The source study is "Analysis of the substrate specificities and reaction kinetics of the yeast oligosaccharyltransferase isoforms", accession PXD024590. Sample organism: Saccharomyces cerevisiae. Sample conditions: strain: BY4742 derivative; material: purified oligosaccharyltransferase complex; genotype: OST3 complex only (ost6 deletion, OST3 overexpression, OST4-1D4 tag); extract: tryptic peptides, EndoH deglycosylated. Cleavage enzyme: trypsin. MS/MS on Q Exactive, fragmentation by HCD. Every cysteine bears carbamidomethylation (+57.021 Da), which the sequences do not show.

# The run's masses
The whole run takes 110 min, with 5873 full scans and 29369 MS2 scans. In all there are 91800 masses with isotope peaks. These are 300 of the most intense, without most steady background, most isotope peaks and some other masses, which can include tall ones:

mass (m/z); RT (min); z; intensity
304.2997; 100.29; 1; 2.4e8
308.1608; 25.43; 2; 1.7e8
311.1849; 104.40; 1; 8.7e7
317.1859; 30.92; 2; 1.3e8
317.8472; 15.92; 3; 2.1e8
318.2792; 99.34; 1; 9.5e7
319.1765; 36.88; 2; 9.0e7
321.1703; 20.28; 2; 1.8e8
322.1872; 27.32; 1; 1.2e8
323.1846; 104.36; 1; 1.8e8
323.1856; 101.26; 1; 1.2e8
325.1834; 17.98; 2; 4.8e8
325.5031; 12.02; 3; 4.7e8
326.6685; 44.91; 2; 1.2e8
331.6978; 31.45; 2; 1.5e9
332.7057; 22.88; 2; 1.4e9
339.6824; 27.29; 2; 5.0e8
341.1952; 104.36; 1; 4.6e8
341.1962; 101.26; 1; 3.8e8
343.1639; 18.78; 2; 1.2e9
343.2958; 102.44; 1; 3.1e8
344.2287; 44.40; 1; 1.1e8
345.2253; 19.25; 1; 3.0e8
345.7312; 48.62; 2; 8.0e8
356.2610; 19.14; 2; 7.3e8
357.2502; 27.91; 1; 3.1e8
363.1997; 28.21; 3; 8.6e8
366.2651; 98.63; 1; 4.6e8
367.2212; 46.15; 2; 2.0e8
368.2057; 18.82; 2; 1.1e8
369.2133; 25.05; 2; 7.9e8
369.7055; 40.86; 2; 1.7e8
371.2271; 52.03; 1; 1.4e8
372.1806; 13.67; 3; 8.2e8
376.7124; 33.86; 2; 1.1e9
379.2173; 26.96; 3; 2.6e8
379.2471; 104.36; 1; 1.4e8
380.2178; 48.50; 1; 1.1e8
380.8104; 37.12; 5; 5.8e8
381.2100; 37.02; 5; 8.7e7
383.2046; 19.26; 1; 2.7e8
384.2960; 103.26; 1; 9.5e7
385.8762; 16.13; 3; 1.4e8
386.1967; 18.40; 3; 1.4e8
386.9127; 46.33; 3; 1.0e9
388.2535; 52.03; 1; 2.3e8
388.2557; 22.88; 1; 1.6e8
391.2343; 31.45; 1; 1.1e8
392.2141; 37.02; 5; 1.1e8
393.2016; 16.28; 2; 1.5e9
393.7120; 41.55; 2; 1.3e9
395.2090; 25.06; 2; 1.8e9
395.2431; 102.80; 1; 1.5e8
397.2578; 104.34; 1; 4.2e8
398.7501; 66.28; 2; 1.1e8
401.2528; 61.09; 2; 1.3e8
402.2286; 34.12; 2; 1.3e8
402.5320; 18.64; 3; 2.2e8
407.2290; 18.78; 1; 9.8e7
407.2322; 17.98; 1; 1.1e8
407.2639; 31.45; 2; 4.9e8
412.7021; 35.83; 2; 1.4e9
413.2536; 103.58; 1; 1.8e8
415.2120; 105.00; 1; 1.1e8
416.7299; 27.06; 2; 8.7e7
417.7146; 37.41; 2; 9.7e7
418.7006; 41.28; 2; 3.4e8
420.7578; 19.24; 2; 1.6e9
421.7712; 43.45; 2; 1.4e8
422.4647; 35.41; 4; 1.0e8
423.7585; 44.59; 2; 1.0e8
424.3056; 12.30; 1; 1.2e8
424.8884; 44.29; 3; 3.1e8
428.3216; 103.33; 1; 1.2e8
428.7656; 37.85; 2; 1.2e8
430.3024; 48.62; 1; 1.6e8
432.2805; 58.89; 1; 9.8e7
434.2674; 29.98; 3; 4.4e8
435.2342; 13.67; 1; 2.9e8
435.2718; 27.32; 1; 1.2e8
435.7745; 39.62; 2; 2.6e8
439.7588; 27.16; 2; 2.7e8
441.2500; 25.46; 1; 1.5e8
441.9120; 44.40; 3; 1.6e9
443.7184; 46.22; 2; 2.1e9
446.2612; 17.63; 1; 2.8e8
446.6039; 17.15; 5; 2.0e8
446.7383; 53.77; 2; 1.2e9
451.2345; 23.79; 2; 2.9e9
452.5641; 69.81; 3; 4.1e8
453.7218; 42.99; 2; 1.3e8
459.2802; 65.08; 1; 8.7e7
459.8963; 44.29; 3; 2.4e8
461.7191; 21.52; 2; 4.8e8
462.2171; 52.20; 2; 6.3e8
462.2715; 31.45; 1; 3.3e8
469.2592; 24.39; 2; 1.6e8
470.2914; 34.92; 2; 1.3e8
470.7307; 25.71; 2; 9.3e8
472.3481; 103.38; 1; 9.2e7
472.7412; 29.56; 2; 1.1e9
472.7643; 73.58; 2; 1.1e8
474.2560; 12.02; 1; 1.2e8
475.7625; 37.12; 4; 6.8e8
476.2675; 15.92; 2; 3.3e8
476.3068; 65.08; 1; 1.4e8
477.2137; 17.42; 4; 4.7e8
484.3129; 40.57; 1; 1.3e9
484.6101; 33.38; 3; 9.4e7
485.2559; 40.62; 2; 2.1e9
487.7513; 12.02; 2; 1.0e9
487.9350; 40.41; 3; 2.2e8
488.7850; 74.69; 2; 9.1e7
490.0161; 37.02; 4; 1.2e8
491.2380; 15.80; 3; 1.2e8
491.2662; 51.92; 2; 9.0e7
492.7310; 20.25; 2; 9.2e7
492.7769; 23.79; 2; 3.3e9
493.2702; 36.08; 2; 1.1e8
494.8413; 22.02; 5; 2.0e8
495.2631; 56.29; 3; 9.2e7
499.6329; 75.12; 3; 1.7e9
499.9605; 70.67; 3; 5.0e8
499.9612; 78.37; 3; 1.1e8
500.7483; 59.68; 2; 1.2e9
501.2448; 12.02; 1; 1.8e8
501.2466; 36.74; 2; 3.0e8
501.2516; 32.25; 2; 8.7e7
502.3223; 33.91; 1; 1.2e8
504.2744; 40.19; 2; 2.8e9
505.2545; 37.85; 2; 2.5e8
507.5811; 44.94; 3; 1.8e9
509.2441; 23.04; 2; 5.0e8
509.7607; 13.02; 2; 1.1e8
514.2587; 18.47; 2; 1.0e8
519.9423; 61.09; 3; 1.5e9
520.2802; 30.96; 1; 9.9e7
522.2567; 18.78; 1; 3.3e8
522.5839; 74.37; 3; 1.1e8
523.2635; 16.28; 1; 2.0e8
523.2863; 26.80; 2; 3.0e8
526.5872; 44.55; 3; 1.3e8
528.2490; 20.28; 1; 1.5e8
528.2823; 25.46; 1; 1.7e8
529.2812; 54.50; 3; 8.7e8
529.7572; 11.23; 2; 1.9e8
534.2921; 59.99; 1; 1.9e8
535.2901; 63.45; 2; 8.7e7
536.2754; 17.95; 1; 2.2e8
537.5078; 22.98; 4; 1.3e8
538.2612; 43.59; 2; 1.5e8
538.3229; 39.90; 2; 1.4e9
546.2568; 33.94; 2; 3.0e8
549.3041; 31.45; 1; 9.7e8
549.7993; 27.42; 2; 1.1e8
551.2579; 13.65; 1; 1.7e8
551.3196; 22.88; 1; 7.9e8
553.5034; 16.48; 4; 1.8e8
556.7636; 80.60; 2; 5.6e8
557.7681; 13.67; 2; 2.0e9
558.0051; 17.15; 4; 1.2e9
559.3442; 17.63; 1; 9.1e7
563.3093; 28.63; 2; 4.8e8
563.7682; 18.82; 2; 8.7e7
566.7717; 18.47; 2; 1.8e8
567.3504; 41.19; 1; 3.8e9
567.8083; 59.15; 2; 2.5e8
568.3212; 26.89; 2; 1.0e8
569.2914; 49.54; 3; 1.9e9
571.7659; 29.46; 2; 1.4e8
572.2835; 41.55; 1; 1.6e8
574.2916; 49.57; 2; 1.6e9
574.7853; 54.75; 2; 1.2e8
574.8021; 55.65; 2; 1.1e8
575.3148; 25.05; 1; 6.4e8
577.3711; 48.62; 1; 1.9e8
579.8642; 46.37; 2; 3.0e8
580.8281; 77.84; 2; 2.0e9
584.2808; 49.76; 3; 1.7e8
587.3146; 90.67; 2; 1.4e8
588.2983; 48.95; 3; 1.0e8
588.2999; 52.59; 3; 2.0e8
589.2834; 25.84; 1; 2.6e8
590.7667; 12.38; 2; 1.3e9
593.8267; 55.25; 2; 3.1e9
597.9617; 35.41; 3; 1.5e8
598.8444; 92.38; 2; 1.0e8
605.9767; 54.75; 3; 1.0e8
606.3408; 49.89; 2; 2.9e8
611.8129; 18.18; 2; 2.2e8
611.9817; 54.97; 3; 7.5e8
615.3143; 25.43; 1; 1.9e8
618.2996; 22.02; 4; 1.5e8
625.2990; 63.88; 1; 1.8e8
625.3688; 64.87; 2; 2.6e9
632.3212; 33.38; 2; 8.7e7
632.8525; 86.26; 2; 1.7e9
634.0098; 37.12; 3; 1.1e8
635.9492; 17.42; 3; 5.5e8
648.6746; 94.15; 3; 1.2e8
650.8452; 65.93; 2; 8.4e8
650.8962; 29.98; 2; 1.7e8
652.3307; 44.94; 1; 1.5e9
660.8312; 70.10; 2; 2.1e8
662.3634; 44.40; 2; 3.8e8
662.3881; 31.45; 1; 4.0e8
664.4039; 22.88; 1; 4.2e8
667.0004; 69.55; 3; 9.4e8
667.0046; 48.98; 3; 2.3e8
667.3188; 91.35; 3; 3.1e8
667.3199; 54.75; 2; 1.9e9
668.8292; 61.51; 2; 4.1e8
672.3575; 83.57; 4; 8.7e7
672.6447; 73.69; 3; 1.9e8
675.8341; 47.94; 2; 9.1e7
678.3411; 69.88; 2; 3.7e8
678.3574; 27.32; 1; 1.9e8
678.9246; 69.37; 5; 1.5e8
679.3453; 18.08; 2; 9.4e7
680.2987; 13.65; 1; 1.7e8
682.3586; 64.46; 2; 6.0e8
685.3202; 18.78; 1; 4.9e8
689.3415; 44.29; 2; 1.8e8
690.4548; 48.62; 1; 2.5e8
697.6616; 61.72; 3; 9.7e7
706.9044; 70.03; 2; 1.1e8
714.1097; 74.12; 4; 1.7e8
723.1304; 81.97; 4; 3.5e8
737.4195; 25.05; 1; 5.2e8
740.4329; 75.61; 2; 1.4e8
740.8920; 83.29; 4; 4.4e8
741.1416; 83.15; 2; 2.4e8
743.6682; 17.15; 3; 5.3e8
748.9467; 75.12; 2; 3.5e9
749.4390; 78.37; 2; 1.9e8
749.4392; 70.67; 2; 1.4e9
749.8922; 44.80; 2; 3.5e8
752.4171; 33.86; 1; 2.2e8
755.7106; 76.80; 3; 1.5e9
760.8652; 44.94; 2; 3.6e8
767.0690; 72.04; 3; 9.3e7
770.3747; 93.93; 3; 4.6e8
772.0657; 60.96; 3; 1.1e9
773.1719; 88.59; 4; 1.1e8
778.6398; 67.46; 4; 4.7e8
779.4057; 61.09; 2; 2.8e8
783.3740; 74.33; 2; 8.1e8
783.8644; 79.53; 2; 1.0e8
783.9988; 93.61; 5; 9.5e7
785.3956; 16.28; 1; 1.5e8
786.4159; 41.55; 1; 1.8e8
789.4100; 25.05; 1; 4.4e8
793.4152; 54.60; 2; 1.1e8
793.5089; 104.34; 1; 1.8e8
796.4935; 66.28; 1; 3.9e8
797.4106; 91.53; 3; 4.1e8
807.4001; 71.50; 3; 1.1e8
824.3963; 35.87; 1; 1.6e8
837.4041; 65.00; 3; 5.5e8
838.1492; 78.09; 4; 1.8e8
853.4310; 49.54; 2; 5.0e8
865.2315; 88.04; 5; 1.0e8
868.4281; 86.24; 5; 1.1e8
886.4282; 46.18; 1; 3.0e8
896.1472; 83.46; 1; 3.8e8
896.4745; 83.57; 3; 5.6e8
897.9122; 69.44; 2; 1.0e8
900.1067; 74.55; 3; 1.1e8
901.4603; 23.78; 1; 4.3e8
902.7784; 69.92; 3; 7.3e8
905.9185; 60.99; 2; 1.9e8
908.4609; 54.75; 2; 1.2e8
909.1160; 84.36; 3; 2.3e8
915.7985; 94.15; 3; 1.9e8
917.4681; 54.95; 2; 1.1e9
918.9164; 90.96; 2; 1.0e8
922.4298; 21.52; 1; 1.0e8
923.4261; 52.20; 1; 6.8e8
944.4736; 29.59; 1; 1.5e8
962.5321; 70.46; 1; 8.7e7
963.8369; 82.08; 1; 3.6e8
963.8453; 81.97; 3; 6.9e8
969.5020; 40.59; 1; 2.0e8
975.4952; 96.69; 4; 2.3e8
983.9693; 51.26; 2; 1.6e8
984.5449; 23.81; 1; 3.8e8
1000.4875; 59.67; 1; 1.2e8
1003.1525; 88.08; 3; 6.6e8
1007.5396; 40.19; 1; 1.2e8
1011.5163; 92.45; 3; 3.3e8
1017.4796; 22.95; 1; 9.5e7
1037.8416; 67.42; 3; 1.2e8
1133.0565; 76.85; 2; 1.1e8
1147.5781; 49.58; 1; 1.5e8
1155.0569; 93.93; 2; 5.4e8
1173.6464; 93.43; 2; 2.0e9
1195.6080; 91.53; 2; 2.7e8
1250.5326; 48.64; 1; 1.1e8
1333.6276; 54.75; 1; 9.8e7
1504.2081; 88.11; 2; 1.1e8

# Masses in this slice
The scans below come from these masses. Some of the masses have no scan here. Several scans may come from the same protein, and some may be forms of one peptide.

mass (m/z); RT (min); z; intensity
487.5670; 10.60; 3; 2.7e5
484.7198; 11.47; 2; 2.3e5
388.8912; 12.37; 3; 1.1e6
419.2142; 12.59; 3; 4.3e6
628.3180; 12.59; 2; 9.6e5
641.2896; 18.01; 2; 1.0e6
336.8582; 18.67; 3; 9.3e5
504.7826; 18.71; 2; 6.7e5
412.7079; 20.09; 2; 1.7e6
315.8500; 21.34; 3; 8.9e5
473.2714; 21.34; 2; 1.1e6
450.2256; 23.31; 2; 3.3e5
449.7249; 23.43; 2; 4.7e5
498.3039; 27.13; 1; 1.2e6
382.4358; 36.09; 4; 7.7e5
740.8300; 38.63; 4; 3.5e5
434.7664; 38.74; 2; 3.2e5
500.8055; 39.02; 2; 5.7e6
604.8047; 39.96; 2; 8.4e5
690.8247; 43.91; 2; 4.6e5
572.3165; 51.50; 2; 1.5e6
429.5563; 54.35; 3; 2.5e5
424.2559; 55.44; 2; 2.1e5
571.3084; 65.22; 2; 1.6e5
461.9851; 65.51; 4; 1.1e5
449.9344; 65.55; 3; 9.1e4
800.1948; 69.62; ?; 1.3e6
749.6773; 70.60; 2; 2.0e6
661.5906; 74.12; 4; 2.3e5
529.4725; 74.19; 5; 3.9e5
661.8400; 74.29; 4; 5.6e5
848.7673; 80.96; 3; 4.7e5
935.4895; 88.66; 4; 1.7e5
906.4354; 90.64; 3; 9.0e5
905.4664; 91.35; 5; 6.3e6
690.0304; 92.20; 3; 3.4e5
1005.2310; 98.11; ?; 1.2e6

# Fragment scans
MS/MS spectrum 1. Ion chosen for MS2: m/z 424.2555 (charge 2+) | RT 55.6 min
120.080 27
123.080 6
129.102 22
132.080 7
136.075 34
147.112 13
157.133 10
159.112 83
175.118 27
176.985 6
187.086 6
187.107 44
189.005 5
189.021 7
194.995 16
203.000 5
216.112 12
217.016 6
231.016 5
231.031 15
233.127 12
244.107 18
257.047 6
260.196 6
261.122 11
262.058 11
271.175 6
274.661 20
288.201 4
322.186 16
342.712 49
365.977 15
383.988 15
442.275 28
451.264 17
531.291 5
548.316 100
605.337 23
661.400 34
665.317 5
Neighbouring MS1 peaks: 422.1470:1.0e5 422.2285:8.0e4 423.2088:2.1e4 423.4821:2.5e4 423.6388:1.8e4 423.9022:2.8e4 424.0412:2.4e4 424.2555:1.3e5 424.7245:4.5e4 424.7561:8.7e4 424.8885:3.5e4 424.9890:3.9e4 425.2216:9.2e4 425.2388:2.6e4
What it could be:
1. SVLPYLR (prob. 0.98)
From: Periplasmic acid trehalase ATH1 (ATH1, P48016)
Peak identities: 548.316: y4, 159.112: a2, 187.107: b2, 136.075: imm Y, 661.400: y5, 175.118: y1, 274.661: y4^2, 451.264: y3, 233.127: int(PY-CO), 261.122: int(PY), 271.175: y2-NH3, 531.291: y4-NH3, 288.201: y2

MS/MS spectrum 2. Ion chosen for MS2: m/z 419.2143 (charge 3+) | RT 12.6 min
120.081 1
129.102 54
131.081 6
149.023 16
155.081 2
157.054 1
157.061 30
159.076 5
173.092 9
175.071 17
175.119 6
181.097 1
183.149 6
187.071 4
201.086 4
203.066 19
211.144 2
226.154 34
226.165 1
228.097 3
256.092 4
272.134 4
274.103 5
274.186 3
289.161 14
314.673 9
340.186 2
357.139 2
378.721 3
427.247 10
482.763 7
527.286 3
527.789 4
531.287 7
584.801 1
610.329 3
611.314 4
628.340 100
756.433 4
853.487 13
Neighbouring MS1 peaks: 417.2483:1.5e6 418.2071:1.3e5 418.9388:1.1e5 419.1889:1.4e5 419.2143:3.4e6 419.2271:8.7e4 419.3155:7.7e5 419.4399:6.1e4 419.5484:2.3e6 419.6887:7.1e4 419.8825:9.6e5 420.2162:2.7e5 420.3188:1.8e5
What it could be:
1. SDAEPKPIENR (prob. 0.99)
From: Nucleoporin NUP145 (NUP145, P49687)
Peak identities: 628.340: y5, 226.154: int(PK), 203.066: b2, 175.071: a2, 289.161: y2, 853.487: y7, 427.247: y7^2, 314.673: y5^2, 173.092: int(AE-CO), 531.287: y4, 482.763: y8-H2O^2, 175.119: y1, 183.149: int(PI-CO), 159.076: int(DA-CO), 274.103: b3, 201.086: int(AE), 187.071: int(DA), 611.314: y5-NH3, 527.789: y9^2 isotope, 256.092: b3-H2O, 272.134: y2-NH3, 756.433: y6, 527.286: y9^2, 378.721: y6^2, 610.329: y5-H2O, 211.144: int(PI), 340.186: int(PIE), 584.801: y10^2

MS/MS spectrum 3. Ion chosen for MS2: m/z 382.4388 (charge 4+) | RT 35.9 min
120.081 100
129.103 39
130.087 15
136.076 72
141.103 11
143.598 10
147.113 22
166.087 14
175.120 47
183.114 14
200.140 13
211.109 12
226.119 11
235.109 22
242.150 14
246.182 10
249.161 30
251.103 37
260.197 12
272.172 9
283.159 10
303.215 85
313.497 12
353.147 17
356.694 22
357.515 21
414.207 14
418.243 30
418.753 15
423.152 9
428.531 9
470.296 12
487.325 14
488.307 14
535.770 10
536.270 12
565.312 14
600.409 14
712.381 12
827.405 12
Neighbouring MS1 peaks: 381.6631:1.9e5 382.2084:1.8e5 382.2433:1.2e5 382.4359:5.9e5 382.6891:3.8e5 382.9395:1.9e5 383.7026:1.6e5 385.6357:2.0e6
What it could be:
1. NLNDDKDFFDKR (prob. 0.90)
From: Protein translocation protein SEC63 (SEC63, P14906)
Peak identities: 120.081: imm F, 303.215: y2, 175.120: y1, 418.243: y3, 356.694: y5^2, 357.515: y8^3, 565.312: y4, 414.207: y6^2, 200.140: a2, 827.405: y6, 211.109: b2-NH3, 536.270: y8^2 isotope, 712.381: y5, 143.598: y2-NH3^2, 535.770: y8^2, 283.159: y4^2

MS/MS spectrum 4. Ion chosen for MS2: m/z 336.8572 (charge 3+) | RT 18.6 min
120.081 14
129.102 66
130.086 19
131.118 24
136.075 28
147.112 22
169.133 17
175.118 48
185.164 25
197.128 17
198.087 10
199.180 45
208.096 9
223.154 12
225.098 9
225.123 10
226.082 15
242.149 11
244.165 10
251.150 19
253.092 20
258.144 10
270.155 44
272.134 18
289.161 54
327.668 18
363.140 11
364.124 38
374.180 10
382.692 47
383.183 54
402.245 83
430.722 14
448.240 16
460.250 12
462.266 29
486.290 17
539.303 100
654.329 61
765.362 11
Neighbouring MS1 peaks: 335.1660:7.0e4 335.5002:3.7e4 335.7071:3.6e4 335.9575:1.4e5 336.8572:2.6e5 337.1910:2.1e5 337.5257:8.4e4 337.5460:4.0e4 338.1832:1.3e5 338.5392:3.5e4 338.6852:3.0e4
What it could be:
1. LLQDHINR (prob. 0.99)
From: Protein translocation protein SEC63 (SEC63, P14906)
Peak identities: 539.303: y4, 402.245: y3, 654.329: y5, 289.161: y2, 383.183: y6-NH3^2, 175.118: y1, 382.692: y6-H2O^2, 199.180: a2, 270.155: y4^2, 253.092: int(DH), 251.150: int(HI), 272.134: y2-NH3, 327.668: y5^2, 448.240: y7^2, 223.154: int(HI-CO), 765.362: y6-NH3, 242.149: int(LQ), 225.098: int(DH-CO)

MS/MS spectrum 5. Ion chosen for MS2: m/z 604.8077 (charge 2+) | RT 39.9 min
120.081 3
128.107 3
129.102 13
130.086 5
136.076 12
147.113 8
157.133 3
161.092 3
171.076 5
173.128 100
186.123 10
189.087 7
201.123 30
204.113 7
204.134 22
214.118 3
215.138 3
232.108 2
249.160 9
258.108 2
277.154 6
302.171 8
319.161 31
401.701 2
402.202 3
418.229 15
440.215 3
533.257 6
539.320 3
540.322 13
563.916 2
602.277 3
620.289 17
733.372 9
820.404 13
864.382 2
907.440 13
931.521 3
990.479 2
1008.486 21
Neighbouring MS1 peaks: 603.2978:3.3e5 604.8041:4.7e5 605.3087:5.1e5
What it could be:
1. SITSSLSDVN(+0.98)GK (prob. 0.90)
From: Nucleoporin NUP145 (NUP145, P49687)
Peak identities: 173.128: a2, 319.161: y3, 201.123: b2, 204.134: y2, 1008.486: y10, 620.289: y6, 418.229: y4, 129.102: y1-H2O, 820.404: y8, 907.440: y9, 186.123: y2-H2O, 733.372: y7, 147.113: y1, 302.171: b3, 189.087: int(TS), 533.257: y5, 130.086: y1-NH3, 171.076: int(TS-H2O), 161.092: int(TS-CO), 602.277: y6-H2O, 215.138: int(IT), 990.479: y10-H2O, 401.701: y8-H2O^2

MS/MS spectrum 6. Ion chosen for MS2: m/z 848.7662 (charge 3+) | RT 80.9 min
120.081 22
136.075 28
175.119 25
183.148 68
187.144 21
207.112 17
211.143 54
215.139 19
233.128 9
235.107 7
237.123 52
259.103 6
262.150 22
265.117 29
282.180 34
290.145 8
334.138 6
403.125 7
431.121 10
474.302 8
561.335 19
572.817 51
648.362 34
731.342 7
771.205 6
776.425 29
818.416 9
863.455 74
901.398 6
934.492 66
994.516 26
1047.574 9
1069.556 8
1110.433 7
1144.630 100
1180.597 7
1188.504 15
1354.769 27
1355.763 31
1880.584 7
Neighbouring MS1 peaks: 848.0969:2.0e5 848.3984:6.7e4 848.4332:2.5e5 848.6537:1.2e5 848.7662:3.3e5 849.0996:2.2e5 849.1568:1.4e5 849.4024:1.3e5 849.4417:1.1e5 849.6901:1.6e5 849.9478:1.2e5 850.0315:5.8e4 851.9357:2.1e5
What it could be:
1. TYSFSSSVSGNAPLPLASQSSLVSR with an M+2 precursor (prob. 0.99)
From: Nucleoporin NUP145 (NUP145, P49687)
Peak identities: 1144.630: y11, 863.455: y8, 183.148: int(PL-CO), 934.492: y9, 211.143: int(PL), 237.123: a2, 572.817: y11^2, 648.362: y6, 282.180: int(APL), 1355.763: y13 isotope, 776.425: y7, 265.117: b2, 136.075: imm Y, 1354.769: y13, 175.119: y1, 262.150: y2, 120.081: imm F, 561.335: y5, 207.112: int(SF-CO), 1188.504: b12, 1047.574: y10, 474.302: y4, 235.107: int(SF), 334.138: b3-H2O, 259.103: int(SGN)

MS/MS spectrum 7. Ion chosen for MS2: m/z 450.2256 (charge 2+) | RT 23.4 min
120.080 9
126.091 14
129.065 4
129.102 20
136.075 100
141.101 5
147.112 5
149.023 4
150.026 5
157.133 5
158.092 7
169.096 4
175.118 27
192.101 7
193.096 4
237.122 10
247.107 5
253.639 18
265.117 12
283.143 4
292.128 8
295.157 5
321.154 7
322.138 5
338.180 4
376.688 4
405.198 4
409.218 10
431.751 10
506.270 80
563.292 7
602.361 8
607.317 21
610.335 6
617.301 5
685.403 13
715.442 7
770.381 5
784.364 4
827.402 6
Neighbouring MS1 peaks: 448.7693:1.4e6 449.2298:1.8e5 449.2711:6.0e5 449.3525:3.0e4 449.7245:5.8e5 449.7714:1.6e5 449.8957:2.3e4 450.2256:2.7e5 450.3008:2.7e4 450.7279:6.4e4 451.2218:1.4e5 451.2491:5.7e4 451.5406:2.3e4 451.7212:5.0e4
What it could be:
1. AGYTPAYR with an M+1 precursor (prob. 0.99)
From: Altered inheritance of mitochondria protein 20 (AIM20, P40451)
Peak identities: 136.075: imm Y, 506.270: y4, 175.118: y1, 607.317: y5, 253.639: y4^2, 265.117: int(YT), 409.218: y3, 237.122: int(YT-CO), 292.128: b3, 158.092: y1-NH3, 321.154: y2-NH3, 827.402: y7, 770.381: y6, 322.138: int(GYT), 141.101: int(PA-CO), 295.157: y5-H2O^2, 247.107: int(YT-H2O), 169.096: int(PA), 338.180: y2, 129.065: b2, 405.198: y7-H2O^2, 376.688: y6-H2O^2

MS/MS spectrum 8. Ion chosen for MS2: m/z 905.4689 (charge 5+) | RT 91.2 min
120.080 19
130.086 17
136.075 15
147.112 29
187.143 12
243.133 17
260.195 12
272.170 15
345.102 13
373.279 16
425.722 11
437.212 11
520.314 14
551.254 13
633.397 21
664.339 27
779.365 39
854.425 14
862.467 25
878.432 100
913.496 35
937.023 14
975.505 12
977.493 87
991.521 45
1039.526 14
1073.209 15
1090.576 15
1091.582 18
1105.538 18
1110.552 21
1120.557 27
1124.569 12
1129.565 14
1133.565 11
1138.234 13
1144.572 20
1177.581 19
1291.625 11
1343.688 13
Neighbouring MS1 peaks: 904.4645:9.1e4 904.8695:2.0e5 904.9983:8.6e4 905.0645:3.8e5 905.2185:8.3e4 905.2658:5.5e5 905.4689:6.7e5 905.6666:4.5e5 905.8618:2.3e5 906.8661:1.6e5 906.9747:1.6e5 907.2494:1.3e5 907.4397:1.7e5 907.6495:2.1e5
What it could be: unknown

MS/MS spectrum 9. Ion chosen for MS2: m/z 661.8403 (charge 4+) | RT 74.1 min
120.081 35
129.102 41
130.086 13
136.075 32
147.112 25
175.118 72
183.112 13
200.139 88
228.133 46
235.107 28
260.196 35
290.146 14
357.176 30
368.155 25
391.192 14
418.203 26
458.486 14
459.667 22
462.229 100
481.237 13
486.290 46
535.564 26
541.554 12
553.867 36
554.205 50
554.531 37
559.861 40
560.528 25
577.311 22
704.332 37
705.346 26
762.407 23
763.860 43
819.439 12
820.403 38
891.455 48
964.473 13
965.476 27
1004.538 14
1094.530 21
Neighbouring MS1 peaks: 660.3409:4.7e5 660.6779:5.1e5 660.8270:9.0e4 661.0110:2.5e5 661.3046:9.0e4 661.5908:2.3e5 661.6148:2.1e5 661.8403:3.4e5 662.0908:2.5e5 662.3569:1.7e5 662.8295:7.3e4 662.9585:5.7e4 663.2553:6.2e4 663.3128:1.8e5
What it could be:
1. ETHIPLAEILGDTKDKDAFCELK with an M+1 precursor (prob. 0.90)
From: UBX domain-containing protein 2 (UBX2, Q04228)
Peak identities: 891.455: b8, 763.860: y13^2, 129.102: y1-H2O, 820.403: y14^2, 260.196: y2, 120.081: imm F, 147.112: y1, 368.155: b3, 762.407: b7, 1004.538: b9, 481.237: b4, 130.086: y1-NH3

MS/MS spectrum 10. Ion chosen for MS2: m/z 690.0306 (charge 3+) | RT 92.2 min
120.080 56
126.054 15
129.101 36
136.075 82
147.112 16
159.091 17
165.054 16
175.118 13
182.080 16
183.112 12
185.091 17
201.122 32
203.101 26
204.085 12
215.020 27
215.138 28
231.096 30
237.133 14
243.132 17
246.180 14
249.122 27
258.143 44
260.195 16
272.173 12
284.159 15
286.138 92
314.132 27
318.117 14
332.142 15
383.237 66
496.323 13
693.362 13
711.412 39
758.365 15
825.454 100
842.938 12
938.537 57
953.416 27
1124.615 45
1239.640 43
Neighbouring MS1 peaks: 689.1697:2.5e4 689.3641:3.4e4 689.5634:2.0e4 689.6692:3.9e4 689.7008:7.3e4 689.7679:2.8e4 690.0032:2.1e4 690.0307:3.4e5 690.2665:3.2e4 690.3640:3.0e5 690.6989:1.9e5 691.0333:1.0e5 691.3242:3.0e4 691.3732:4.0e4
What it could be:
1. DGIVTTELDWLNSQIHVK (prob. 0.99)
From: Periplasmic acid trehalase ATH1 (ATH1, P48016)
Peak identities: 825.454: y7, 286.138: b3, 383.237: y3, 938.537: y8, 1124.615: y9, 258.143: a3, 1239.640: y10, 711.412: y6, 129.101: y1-H2O, 201.122: int(VT), 231.096: int(TE), 215.138: int(EL-CO), 314.132: int(TTE-H2O), 203.101: int(TT), 159.091: imm W, 185.091: int(TT-H2O), 243.132: int(EL), 147.112: y1, 332.142: int(TTE), 246.180: y2, 237.133: int(HV), 496.323: y4, 183.112: int(VT-H2O)

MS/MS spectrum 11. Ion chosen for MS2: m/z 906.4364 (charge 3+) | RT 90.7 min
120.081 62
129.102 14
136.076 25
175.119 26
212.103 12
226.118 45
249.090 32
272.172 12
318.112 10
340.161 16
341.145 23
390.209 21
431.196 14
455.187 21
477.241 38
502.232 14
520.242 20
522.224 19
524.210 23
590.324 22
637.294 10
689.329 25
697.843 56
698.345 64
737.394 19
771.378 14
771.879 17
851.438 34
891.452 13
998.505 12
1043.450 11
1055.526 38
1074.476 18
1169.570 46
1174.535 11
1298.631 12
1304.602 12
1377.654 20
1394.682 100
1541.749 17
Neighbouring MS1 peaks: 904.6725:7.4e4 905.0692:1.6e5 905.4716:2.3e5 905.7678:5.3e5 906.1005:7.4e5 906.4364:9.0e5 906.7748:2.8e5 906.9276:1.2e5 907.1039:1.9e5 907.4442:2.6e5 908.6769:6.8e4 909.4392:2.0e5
What it could be:
1. M(+15.99)TSLAPNENSIFPQNGFNFLSSQR with an M+2 precursor (prob. 0.99)
From: Nucleoporin NUP145 (NUP145, P49687)
Peak identities: 1394.682: y12, 698.345: y12^2 isotope, 120.081: imm F, 697.843: y12^2, 1169.570: y10, 226.118: int(PQ), 477.241: y4, 1055.526: y9, 851.438: y7, 249.090: b2, 175.119: y1, 689.329: y12-NH3^2, 341.145: int(PNE), 590.324: y5, 390.209: y3, 455.187: int(PNEN), 1377.654: y12-NH3, 520.242: b5, 737.394: y6, 771.879: y13^2 isotope, 1541.749: y13, 340.161: int(PQN), 502.232: b5-H2O, 431.196: b4-H2O, 771.378: y13^2, 212.103: int(PN), 998.505: y8, 1174.535: b11, 1043.450: b10-H2O, 318.112: b3-H2O

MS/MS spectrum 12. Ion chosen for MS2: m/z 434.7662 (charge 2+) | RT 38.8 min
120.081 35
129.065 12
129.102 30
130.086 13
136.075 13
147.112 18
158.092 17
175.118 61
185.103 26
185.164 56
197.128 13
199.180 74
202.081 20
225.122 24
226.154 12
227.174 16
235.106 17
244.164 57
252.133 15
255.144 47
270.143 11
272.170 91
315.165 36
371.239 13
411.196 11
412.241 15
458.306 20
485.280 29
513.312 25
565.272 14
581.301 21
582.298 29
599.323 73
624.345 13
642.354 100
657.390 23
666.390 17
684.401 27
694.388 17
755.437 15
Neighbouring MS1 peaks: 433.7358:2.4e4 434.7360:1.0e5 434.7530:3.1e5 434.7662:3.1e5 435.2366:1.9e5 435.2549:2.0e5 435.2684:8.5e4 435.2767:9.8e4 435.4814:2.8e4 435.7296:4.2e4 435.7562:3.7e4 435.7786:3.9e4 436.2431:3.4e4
What it could be:
1. LIEQIPR (prob. 0.98)
From: Periplasmic acid trehalase ATH1 (ATH1, P48016)
Peak identities: 642.354: y5, 272.170: y2, 199.180: a2, 175.118: y1, 255.144: y2-NH3, 513.312: y4, 158.092: y1-NH3, 227.174: b2, 755.437: y6, 624.345: y5-H2O

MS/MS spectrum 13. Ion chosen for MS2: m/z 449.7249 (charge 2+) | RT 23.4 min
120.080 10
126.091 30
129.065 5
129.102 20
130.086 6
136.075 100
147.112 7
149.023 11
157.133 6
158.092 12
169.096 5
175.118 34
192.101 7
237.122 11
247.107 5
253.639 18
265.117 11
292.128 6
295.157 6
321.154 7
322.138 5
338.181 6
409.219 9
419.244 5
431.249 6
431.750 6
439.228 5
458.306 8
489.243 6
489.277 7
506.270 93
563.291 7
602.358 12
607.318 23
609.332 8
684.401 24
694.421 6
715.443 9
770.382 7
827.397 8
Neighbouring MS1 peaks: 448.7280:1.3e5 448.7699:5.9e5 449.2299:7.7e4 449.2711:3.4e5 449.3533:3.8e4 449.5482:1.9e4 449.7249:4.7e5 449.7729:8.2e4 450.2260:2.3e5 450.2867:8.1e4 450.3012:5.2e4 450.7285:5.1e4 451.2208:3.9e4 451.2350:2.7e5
What it could be:
1. AGYTPAYR (prob. 0.99)
From: Altered inheritance of mitochondria protein 20 (AIM20, P40451)
Peak identities: 136.075: imm Y, 506.270: y4, 175.118: y1, 607.318: y5, 253.639: y4^2, 158.092: y1-NH3, 265.117: int(YT), 237.122: int(YT-CO), 409.219: y3, 827.397: y7, 770.382: y6, 321.154: y2-NH3, 295.157: y5-H2O^2, 292.128: b3, 338.181: y2, 489.243: y4-NH3, 247.107: int(YT-H2O), 169.096: int(PA), 322.138: int(GYT), 129.065: b2

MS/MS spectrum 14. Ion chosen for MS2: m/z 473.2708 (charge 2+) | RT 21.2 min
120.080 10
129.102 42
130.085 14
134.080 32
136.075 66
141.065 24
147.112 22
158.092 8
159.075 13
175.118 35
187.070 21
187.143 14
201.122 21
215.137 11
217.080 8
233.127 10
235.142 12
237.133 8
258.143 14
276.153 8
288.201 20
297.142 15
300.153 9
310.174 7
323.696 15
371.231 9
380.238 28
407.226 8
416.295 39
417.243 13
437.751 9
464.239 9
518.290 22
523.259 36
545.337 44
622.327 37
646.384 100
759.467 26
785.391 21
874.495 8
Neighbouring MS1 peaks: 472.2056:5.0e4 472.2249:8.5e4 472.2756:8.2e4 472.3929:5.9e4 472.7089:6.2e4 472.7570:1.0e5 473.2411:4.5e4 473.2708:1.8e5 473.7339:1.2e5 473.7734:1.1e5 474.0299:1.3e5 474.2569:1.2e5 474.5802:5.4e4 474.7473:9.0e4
What it could be:
1. ADLTELRK (prob. 0.99)
From: Nucleoporin NUP145 (NUP145, P49687)
Peak identities: 646.384: y5, 545.337: y4, 129.102: y1-H2O, 416.295: y3, 380.238: y6^2, 759.467: y6, 147.112: y1, 187.070: b2, 323.696: y5^2, 187.143: int(LT-CO), 130.085: y1-NH3, 159.075: a2, 215.137: int(LT), 437.751: y7^2, 300.153: b3, 371.231: y6-H2O^2, 874.495: y7

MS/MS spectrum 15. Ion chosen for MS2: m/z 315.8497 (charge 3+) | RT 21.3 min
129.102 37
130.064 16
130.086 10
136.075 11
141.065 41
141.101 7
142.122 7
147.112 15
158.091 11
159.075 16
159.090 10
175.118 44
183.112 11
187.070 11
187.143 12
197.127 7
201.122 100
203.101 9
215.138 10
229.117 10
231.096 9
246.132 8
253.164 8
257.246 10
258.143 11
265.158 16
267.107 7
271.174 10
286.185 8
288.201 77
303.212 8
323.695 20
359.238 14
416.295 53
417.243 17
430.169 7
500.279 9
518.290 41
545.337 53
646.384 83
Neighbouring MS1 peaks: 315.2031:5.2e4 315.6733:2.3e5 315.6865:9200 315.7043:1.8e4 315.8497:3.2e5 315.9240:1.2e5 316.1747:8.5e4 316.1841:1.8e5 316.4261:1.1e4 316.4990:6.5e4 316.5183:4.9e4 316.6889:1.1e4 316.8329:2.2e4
The same neutral mass as scan 14, at another charge and at about the same time. The peaks in common include scan 14's b2, y1, y3, y4, y5 and y5^2.
What it could be:
1. ADLTELRK (prob. 0.99)
From: Nucleoporin NUP145 (NUP145, P49687)
Peak identities: 646.384: y5, 416.295: y3, 545.337: y4, 129.102: y1-H2O, 323.695: y5^2, 159.075: a2, 147.112: y1, 187.070: b2, 130.086: y1-NH3, 500.279: int(TELR), 303.212: y2, 286.185: y2-NH3

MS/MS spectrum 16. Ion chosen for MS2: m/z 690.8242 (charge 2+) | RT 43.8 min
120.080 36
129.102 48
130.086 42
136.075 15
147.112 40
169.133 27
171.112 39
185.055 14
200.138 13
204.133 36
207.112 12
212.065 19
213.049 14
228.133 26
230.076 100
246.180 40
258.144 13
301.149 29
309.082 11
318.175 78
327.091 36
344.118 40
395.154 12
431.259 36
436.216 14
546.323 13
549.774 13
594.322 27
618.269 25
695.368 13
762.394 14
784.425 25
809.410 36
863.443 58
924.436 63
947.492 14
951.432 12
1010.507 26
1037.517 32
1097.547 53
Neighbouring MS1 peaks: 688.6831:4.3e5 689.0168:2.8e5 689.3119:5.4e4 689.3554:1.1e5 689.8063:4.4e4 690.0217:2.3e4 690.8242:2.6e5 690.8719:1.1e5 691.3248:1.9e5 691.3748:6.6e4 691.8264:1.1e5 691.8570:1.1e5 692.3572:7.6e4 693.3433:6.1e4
What it could be:
1. DNNLDNTYLNGK (prob. 0.99)
From: Nucleoporin NUP145 (NUP145, P49687)
Peak identities: 230.076: b2, 318.175: y3, 924.436: y8, 129.102: y1-H2O, 130.086: y1-NH3, 344.118: b3, 147.112: y1, 204.133: y2, 431.259: y4, 809.410: y7, 327.091: b3-NH3, 1037.517: y9, 301.149: y3-NH3, 594.322: y5, 228.133: int(NL), 212.065: b2-H2O, 136.075: imm Y, 213.049: b2-NH3, 695.368: y6, 200.138: int(NL-CO)

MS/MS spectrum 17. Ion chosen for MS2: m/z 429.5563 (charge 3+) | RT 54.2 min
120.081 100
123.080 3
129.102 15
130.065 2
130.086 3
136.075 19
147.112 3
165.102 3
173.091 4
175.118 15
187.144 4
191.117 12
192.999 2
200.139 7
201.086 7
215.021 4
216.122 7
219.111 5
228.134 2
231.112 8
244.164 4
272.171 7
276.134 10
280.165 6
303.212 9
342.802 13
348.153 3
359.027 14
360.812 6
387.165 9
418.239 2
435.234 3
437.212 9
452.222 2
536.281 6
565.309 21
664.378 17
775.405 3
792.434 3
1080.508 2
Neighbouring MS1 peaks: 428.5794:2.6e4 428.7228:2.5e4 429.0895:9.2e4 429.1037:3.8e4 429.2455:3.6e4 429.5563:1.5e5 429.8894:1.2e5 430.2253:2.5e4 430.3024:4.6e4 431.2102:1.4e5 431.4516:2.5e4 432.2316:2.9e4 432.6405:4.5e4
What it could be:
1. FAEFQVFDRK (prob. 0.99)
From: Nucleoporin NUP145 (NUP145, P49687)
Peak identities: 120.081: imm F, 565.309: y4, 664.378: y5, 129.102: y1-H2O, 191.117: a2, 276.134: int(FQ), 303.212: y2, 201.086: int(AE), 200.139: int(QV-CO), 219.111: b2, 173.091: int(AE-CO), 348.153: b3, 130.086: y1-NH3, 792.434: y6, 147.112: y1, 775.405: y6-NH3, 228.134: int(QV), 418.239: y3

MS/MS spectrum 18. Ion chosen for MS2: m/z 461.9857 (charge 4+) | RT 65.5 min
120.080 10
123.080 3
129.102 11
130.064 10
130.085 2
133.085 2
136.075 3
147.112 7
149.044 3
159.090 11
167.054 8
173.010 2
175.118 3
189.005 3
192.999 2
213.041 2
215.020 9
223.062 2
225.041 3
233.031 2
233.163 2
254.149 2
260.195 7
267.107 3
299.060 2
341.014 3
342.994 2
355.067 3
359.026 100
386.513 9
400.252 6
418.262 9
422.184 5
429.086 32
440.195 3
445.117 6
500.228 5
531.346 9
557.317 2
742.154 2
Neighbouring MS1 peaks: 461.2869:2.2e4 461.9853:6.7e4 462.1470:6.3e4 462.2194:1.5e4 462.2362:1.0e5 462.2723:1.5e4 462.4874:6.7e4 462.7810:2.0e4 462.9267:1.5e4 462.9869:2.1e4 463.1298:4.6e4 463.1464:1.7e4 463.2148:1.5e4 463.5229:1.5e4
What it could be:
1. HEKFDINDWEIGTIK (prob. 0.90)
From: Protein translocation protein SEC63 (SEC63, P14906)
Peak identities: 159.090: imm W, 129.102: y1-H2O, 120.080: imm F, 531.346: y5, 418.262: y4, 147.112: y1, 260.195: y2, 400.252: y4-H2O, 500.228: b8^2, 267.107: b2, 130.085: y1-NH3

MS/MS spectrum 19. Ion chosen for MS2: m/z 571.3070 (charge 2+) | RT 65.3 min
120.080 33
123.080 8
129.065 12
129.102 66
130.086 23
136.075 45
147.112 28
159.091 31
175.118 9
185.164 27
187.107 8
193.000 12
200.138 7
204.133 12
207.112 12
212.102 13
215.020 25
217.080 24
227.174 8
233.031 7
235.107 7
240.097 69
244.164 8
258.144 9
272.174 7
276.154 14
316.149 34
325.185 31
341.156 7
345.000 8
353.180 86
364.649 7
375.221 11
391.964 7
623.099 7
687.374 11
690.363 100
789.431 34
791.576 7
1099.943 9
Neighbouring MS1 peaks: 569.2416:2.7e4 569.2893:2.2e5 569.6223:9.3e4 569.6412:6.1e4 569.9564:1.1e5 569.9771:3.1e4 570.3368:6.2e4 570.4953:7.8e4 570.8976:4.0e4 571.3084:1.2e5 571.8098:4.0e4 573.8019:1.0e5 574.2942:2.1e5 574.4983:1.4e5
What it could be:
1. (-17.03)-QQLVSEVVEK (prob. 0.99)
From: Inner nuclear membrane protein SRC1 (SRC1, Q03707)
Peak identities: 690.363: y6, 353.180: b3, 240.097: b2, 129.102: y1-H2O, 316.149: int(VSE), 789.431: y7, 325.185: a3, 147.112: y1, 217.080: int(SE), 130.086: y1-NH3, 276.154: y2, 212.102: a2, 375.221: y3, 258.144: y2-H2O, 187.107: int(VS)

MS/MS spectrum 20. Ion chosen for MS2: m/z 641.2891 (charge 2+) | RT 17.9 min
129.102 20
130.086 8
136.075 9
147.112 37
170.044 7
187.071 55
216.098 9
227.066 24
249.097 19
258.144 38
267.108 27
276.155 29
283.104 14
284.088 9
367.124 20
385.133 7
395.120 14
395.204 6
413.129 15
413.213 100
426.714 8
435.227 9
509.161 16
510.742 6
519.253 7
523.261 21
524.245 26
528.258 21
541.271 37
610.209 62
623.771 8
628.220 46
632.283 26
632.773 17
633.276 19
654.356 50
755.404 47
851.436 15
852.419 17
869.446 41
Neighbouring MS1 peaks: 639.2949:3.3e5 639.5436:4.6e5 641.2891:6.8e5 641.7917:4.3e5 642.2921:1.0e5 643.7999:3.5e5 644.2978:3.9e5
What it could be:
1. (-17.03)-QDGENTLQHEK (prob. 0.99)
From: Nucleoporin NUP145 (NUP145, P49687)
Peak identities: 413.213: y3, 610.209: b6-H2O, 187.071: int(GE), 654.356: y5, 755.404: y6, 628.220: b6, 869.446: y7, 258.144: y2-H2O, 147.112: y1, 541.271: y4, 276.155: y2, 267.108: int(HE), 524.245: y4-NH3, 632.283: prec-H2O^2, 227.066: b2, 528.258: y9^2, 523.261: y4-H2O, 129.102: y1-H2O, 249.097: int(HE-H2O), 633.276: prec-NH3^2 isotope, 632.773: prec-NH3^2, 852.419: y7-NH3, 509.161: b5-H2O, 851.436: y7-H2O, 413.129: b4, 395.120: b4-H2O, 284.088: b3, 216.098: int(NT), 435.227: y7^2, 426.714: y7-NH3^2, 130.086: y1-NH3, 385.133: a4, 519.253: y9-H2O^2, 395.204: y3-H2O

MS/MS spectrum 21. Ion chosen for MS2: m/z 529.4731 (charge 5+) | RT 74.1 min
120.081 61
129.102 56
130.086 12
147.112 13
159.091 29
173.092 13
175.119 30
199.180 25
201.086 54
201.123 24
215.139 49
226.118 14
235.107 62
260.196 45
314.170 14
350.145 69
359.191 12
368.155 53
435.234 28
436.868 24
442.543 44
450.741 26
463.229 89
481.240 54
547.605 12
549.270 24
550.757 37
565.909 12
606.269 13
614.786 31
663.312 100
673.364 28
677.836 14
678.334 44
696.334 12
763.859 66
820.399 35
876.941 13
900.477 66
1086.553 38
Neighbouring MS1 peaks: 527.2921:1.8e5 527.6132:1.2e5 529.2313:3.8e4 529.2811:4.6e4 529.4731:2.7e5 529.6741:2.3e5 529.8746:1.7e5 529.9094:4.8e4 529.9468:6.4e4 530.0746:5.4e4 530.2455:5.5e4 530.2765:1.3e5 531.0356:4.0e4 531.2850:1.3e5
What it could be:
1. ETHIPLAEILGDTKDKDAFCELK (prob. 0.90)
From: UBX domain-containing protein 2 (UBX2, Q04228)
Peak identities: 463.229: b4-H2O, 350.145: b3-H2O, 763.859: y13^2, 120.081: imm F, 129.102: y1-H2O, 481.240: b4, 201.086: int(AE), 368.155: b3, 260.196: y2, 820.399: y14^2, 673.364: b6-H2O, 549.270: y4, 314.170: int(LAE), 677.836: y11^2, 173.092: int(AE-CO), 876.941: y15^2, 147.112: y1, 696.334: y5, 130.086: y1-NH3

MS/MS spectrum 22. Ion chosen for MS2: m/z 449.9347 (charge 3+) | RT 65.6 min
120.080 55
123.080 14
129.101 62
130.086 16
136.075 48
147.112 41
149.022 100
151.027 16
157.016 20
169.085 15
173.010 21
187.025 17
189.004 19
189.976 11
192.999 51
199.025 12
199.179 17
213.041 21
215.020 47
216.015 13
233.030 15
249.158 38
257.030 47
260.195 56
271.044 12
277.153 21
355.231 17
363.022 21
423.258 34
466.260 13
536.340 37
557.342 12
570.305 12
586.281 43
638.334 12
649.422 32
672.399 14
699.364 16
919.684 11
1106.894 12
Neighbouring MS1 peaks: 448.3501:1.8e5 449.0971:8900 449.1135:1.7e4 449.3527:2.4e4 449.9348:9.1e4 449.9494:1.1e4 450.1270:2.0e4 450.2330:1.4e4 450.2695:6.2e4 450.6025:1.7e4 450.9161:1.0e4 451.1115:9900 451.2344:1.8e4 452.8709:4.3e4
What it could be:
1. KIDNDLIIYLK (prob. 0.99)
From: UBX domain-containing protein 2 (UBX2, Q04228)
Peak identities: 129.101: y1-H2O, 260.195: y2, 136.075: imm Y, 586.281: b5, 147.112: y1, 536.340: y4, 423.258: y3, 649.422: y5, 699.364: b6, 130.086: y1-NH3

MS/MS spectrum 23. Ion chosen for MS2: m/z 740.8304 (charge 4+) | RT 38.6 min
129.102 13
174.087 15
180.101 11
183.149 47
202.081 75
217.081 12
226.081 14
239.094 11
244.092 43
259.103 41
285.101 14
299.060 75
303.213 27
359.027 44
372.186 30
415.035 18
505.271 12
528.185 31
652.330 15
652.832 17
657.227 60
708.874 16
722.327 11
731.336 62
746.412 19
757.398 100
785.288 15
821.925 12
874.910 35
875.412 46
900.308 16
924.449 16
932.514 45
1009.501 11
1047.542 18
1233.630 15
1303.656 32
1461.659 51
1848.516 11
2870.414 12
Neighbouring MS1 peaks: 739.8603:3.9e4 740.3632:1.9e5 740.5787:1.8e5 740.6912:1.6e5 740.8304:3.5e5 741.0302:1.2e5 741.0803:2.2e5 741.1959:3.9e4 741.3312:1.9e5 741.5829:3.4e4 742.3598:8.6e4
What it could be:
1. HM(+15.99)QDEQDSSENEPIANADSVTNIDRK with an M+1 precursor (prob. 0.95)
From: Nucleoporin NUP145 (NUP145, P49687)
Peak identities: 757.398: y14^2, 657.227: b5, 932.514: y8, 1303.656: y12, 528.185: b4, 303.213: y2, 746.412: y6, 1047.542: y9, 652.832: y12^2 isotope, 900.308: b7, 708.874: y13^2, 785.288: b6, 652.330: y12^2, 285.101: b2, 129.102: y1-H2O, 505.271: y14^3, 821.925: y15^2

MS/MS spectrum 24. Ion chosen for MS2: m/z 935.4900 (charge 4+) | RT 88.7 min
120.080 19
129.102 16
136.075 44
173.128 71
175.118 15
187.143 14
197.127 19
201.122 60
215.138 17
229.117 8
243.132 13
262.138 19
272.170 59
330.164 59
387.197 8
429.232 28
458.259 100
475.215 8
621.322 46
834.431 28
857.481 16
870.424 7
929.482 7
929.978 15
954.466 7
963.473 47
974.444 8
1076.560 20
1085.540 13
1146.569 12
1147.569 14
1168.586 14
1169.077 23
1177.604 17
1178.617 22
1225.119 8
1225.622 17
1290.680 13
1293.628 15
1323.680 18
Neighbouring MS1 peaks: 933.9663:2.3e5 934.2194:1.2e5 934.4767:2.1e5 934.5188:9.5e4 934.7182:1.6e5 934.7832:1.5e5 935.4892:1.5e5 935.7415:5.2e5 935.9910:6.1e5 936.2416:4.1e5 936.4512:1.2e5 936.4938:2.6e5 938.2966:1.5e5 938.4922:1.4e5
What it could be:
1. TVEVYPDEATKPM(+15.99)IGHGLNVPAIITLENVYPVDK (prob. 0.90)
From: Nucleoporin NUP145 (NUP145, P49687)
Peak identities: 458.259: y4, 173.128: a2, 201.122: b2, 330.164: b3, 963.473: y8, 621.322: y5, 136.075: imm Y, 834.431: y7, 429.232: b4, 1178.617: y10 isotope, 1076.560: y9, 262.138: y2, 197.127: int(VP), 1323.680: b25-NH3^2, 1177.604: y10, 1225.622: b23^2 isotope, 215.138: int(IT), 129.102: y1-H2O, 187.143: int(IT-CO), 1168.586: b22^2, 243.132: int(LE), 1290.680: y11, 1225.119: b23^2, 475.215: int(VYPD), 229.117: int(VE)

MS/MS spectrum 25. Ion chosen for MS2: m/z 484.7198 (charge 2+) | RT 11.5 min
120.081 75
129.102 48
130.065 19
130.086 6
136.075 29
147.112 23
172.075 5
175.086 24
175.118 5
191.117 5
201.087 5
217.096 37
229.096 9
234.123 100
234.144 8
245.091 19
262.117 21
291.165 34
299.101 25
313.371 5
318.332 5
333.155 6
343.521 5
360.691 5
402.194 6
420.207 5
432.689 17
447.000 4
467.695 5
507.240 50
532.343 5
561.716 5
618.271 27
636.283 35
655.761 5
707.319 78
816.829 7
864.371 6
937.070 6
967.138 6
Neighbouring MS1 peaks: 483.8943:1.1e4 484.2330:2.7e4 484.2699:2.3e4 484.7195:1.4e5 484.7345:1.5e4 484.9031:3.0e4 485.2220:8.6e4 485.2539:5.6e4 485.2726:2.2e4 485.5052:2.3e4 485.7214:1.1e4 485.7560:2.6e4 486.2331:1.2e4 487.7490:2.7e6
What it could be:
1. NFAESEGSK (prob. 0.99)
From: Peroxisomal membrane protein PEX13 (PEX13, P80667)
Peak identities: 234.123: a2, 707.319: y7, 120.081: imm F, 507.240: y5, 129.102: y1-H2O, 636.283: y6, 291.165: y3, 618.271: y6-H2O, 147.112: y1, 262.117: b2, 245.091: b2-NH3, 234.144: y2, 333.155: b3, 402.194: y4-H2O, 130.086: y1-NH3, 201.087: int(AE), 420.207: y4

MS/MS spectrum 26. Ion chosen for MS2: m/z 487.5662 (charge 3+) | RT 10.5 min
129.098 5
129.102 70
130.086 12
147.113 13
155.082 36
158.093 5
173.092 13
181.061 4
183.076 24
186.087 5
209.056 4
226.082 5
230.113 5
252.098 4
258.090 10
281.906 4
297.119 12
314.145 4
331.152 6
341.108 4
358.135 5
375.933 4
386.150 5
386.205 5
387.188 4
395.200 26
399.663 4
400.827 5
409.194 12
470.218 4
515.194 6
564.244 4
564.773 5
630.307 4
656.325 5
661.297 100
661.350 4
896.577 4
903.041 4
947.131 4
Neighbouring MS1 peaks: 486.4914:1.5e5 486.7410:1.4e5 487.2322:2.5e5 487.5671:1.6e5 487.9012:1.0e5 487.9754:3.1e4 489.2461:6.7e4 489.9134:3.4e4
What it could be:
1. EANQDLKPCQEK with an M+1 precursor (prob. 0.90)
From: Altered inheritance of mitochondria protein 20 (AIM20, P40451)
Peak identities: 661.297: y5, 129.102: y1-H2O, 395.200: y6^2, 183.076: b2-H2O, 147.113: y1, 173.092: a2, 297.119: b3-H2O, 130.086: y1-NH3, 258.090: int(PC), 331.152: y5^2, 515.194: int(PCQE), 386.205: y3-H2O, 564.773: y9-NH3^2, 386.150: int(PCQ), 186.087: int(AN), 358.135: int(NQD), 158.093: int(AN-CO), 387.188: y3-NH3, 564.244: y4, 630.307: y10^2, 314.145: int(ANQ)

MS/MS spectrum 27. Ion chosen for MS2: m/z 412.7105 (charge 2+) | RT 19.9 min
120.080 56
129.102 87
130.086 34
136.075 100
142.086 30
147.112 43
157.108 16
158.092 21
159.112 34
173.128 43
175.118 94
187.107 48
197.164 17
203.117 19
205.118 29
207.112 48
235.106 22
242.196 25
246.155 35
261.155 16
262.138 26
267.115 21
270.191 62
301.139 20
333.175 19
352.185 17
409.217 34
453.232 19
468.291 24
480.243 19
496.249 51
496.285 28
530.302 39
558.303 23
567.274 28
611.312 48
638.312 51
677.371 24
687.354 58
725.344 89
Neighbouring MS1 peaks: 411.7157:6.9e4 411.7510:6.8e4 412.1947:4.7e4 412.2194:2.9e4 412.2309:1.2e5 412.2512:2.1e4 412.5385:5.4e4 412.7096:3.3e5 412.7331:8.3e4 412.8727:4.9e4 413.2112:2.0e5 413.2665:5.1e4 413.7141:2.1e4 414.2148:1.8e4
What it could be:
1. VSASFADK (prob. 0.99)
From: Inner nuclear membrane protein SRC1 (SRC1, Q03707)
Peak identities: 725.344: y7, 129.102: y1-H2O, 120.080: imm F, 638.312: y6, 187.107: b2, 147.112: y1, 130.086: y1-NH3, 159.112: a2, 567.274: y5, 262.138: y2, 480.243: y4, 333.175: y3

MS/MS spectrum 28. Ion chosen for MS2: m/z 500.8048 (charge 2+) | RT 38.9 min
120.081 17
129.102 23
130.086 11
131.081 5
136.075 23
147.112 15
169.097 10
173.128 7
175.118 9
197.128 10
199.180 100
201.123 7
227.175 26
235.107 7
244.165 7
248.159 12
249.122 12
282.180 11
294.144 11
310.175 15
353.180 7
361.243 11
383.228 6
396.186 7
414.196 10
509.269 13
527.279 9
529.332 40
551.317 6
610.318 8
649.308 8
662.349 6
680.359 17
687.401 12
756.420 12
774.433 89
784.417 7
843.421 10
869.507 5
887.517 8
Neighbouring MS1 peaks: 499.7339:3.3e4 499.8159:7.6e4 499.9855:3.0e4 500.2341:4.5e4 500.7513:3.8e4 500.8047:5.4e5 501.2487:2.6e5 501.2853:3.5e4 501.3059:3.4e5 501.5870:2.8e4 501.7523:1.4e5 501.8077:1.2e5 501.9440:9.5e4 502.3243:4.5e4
What it could be:
1. LLSGTPAITK (prob. 0.99)
From: Nucleoporin NUP145 (NUP145, P49687)
Peak identities: 199.180: a2, 774.433: y8, 529.332: y5, 227.175: b2, 129.102: y1-H2O, 147.112: y1, 687.401: y7, 248.159: y2, 756.420: y8-H2O, 130.086: y1-NH3, 361.243: y3, 282.180: int(PAI), 169.097: int(PA), 887.517: y9, 173.128: int(LS-CO), 201.123: int(LS), 551.317: b6-H2O, 383.228: int(TPAI), 869.507: y9-H2O

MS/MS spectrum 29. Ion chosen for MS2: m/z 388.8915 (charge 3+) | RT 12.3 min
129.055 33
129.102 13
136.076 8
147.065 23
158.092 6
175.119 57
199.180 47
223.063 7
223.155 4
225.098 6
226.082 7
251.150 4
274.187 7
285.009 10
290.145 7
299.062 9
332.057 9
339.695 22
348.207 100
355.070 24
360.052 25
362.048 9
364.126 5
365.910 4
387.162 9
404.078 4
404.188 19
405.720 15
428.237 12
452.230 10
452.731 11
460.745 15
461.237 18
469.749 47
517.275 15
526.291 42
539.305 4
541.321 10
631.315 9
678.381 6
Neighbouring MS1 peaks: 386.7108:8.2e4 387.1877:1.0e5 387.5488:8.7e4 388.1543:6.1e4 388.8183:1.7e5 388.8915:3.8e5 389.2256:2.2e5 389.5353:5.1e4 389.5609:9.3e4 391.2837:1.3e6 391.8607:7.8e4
Against scan 4, this peptide measures about 156.10 Da heavier. The peaks in common include that scan's y1. Shifted by that mass, divided by the ion's charge: scan 4's y4^2 to 348.207 (y5^2 here), y5^2 to 405.720 (y6^2 here), y7^2 to 526.291 (y8^2 here).
What it could be:
1. LLQDHINRR (prob. 0.99)
From: Protein translocation protein SEC63 (SEC63, P14906)
Peak identities: 348.207: y5^2, 175.119: y1, 199.180: a2, 469.749: y7^2, 526.291: y8^2, 339.695: y5-NH3^2, 461.237: y7-NH3^2, 460.745: y7-H2O^2, 405.720: y6^2, 428.237: y3-NH3, 541.321: y4-NH3, 158.092: y1-NH3, 678.381: y5-NH3, 223.155: int(HI-CO), 251.150: int(HI)

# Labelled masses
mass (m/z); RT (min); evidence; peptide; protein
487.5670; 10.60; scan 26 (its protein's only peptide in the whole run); EANQDLKPCQEK with an M+1 precursor; AIM20 (rests on one peptide)
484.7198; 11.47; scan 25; NFAESEGSK; PEX13
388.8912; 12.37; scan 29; LLQDHINRR; SEC63
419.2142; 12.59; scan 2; SDAEPKPIENR; NUP145
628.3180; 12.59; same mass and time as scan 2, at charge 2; SDAEPKPIENR; NUP145
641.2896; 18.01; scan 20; (-17.03)-QDGENTLQHEK; NUP145
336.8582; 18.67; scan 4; LLQDHINR; SEC63
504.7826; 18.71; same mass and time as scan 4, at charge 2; LLQDHINR; SEC63
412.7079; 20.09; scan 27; VSASFADK; SRC1
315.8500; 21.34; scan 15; ADLTELRK; NUP145
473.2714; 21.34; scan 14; ADLTELRK; NUP145
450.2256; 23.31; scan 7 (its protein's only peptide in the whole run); AGYTPAYR with an M+1 precursor; AIM20 (rests on one peptide)
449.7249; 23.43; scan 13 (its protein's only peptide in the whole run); AGYTPAYR; AIM20 (rests on one peptide)
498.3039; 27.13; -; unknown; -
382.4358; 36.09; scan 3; NLNDDKDFFDKR; SEC63
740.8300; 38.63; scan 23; HM(+15.99)QDEQDSSENEPIANADSVTNIDRK with an M+1 precursor; NUP145
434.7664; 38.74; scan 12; LIEQIPR; ATH1
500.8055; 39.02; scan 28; LLSGTPAITK; NUP145
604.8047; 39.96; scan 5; SITSSLSDVN(+0.98)GK; NUP145
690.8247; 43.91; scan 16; DNNLDNTYLNGK; NUP145
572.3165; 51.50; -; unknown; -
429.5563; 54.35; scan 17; FAEFQVFDRK; NUP145
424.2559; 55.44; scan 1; SVLPYLR; ATH1
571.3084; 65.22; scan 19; (-17.03)-QQLVSEVVEK; SRC1
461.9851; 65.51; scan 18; HEKFDINDWEIGTIK; SEC63
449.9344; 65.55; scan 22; KIDNDLIIYLK; UBX2
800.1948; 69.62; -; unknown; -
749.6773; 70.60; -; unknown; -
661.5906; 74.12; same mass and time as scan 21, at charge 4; ETHIPLAEILGDTKDKDAFCELK; UBX2
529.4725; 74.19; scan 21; ETHIPLAEILGDTKDKDAFCELK; UBX2
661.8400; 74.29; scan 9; ETHIPLAEILGDTKDKDAFCELK with an M+1 precursor; UBX2
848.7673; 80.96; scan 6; TYSFSSSVSGNAPLPLASQSSLVSR with an M+2 precursor; NUP145
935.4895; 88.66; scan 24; TVEVYPDEATKPM(+15.99)IGHGLNVPAIITLENVYPVDK; NUP145
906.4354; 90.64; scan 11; M(+15.99)TSLAPNENSIFPQNGFNFLSSQR with an M+2 precursor; NUP145
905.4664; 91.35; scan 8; unknown; -
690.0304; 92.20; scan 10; DGIVTTELDWLNSQIHVK; ATH1
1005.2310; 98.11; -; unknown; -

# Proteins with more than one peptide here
- Scans 1, 10 and 12: 3 peptides of Periplasmic acid trehalase ATH1 (ATH1, P48016). These scans cover residues 264-281, 778-784 and 1112-1118 of its 1211 residues.
- Scans 2, 5, 6, 11, 14, 15, 16, 17, 20, 23, 24 and 28: 11 peptides of Nucleoporin NUP145 (NUP145, P49687). These scans cover residues 247-269, 271-295, 339-370, 385-394, 396-421, 425-436, 445-455, 525-558 and 570-579 of its 1317 residues.
- Scans 3, 4, 18 and 29: 4 peptides of Protein translocation protein SEC63 (SEC63, P14906). These scans cover residues 305-313, 539-550 and 558-572 of its 663 residues.
- Scans 7, 13 and 26: 2 peptides of Altered inheritance of mitochondria protein 20 (AIM20, P40451). These scans cover residues 77-88 and 92-99 of its 204 residues.
- Scans 9, 21 and 22: 2 peptides of UBX domain-containing protein 2 (UBX2, Q04228). These scans cover residues 190-212 and 273-283 of its 584 residues.
- Scans 19 and 27: 2 peptides of Inner nuclear membrane protein SRC1 (SRC1, Q03707). These scans cover residues 298-305 and 563-572 of its 834 residues.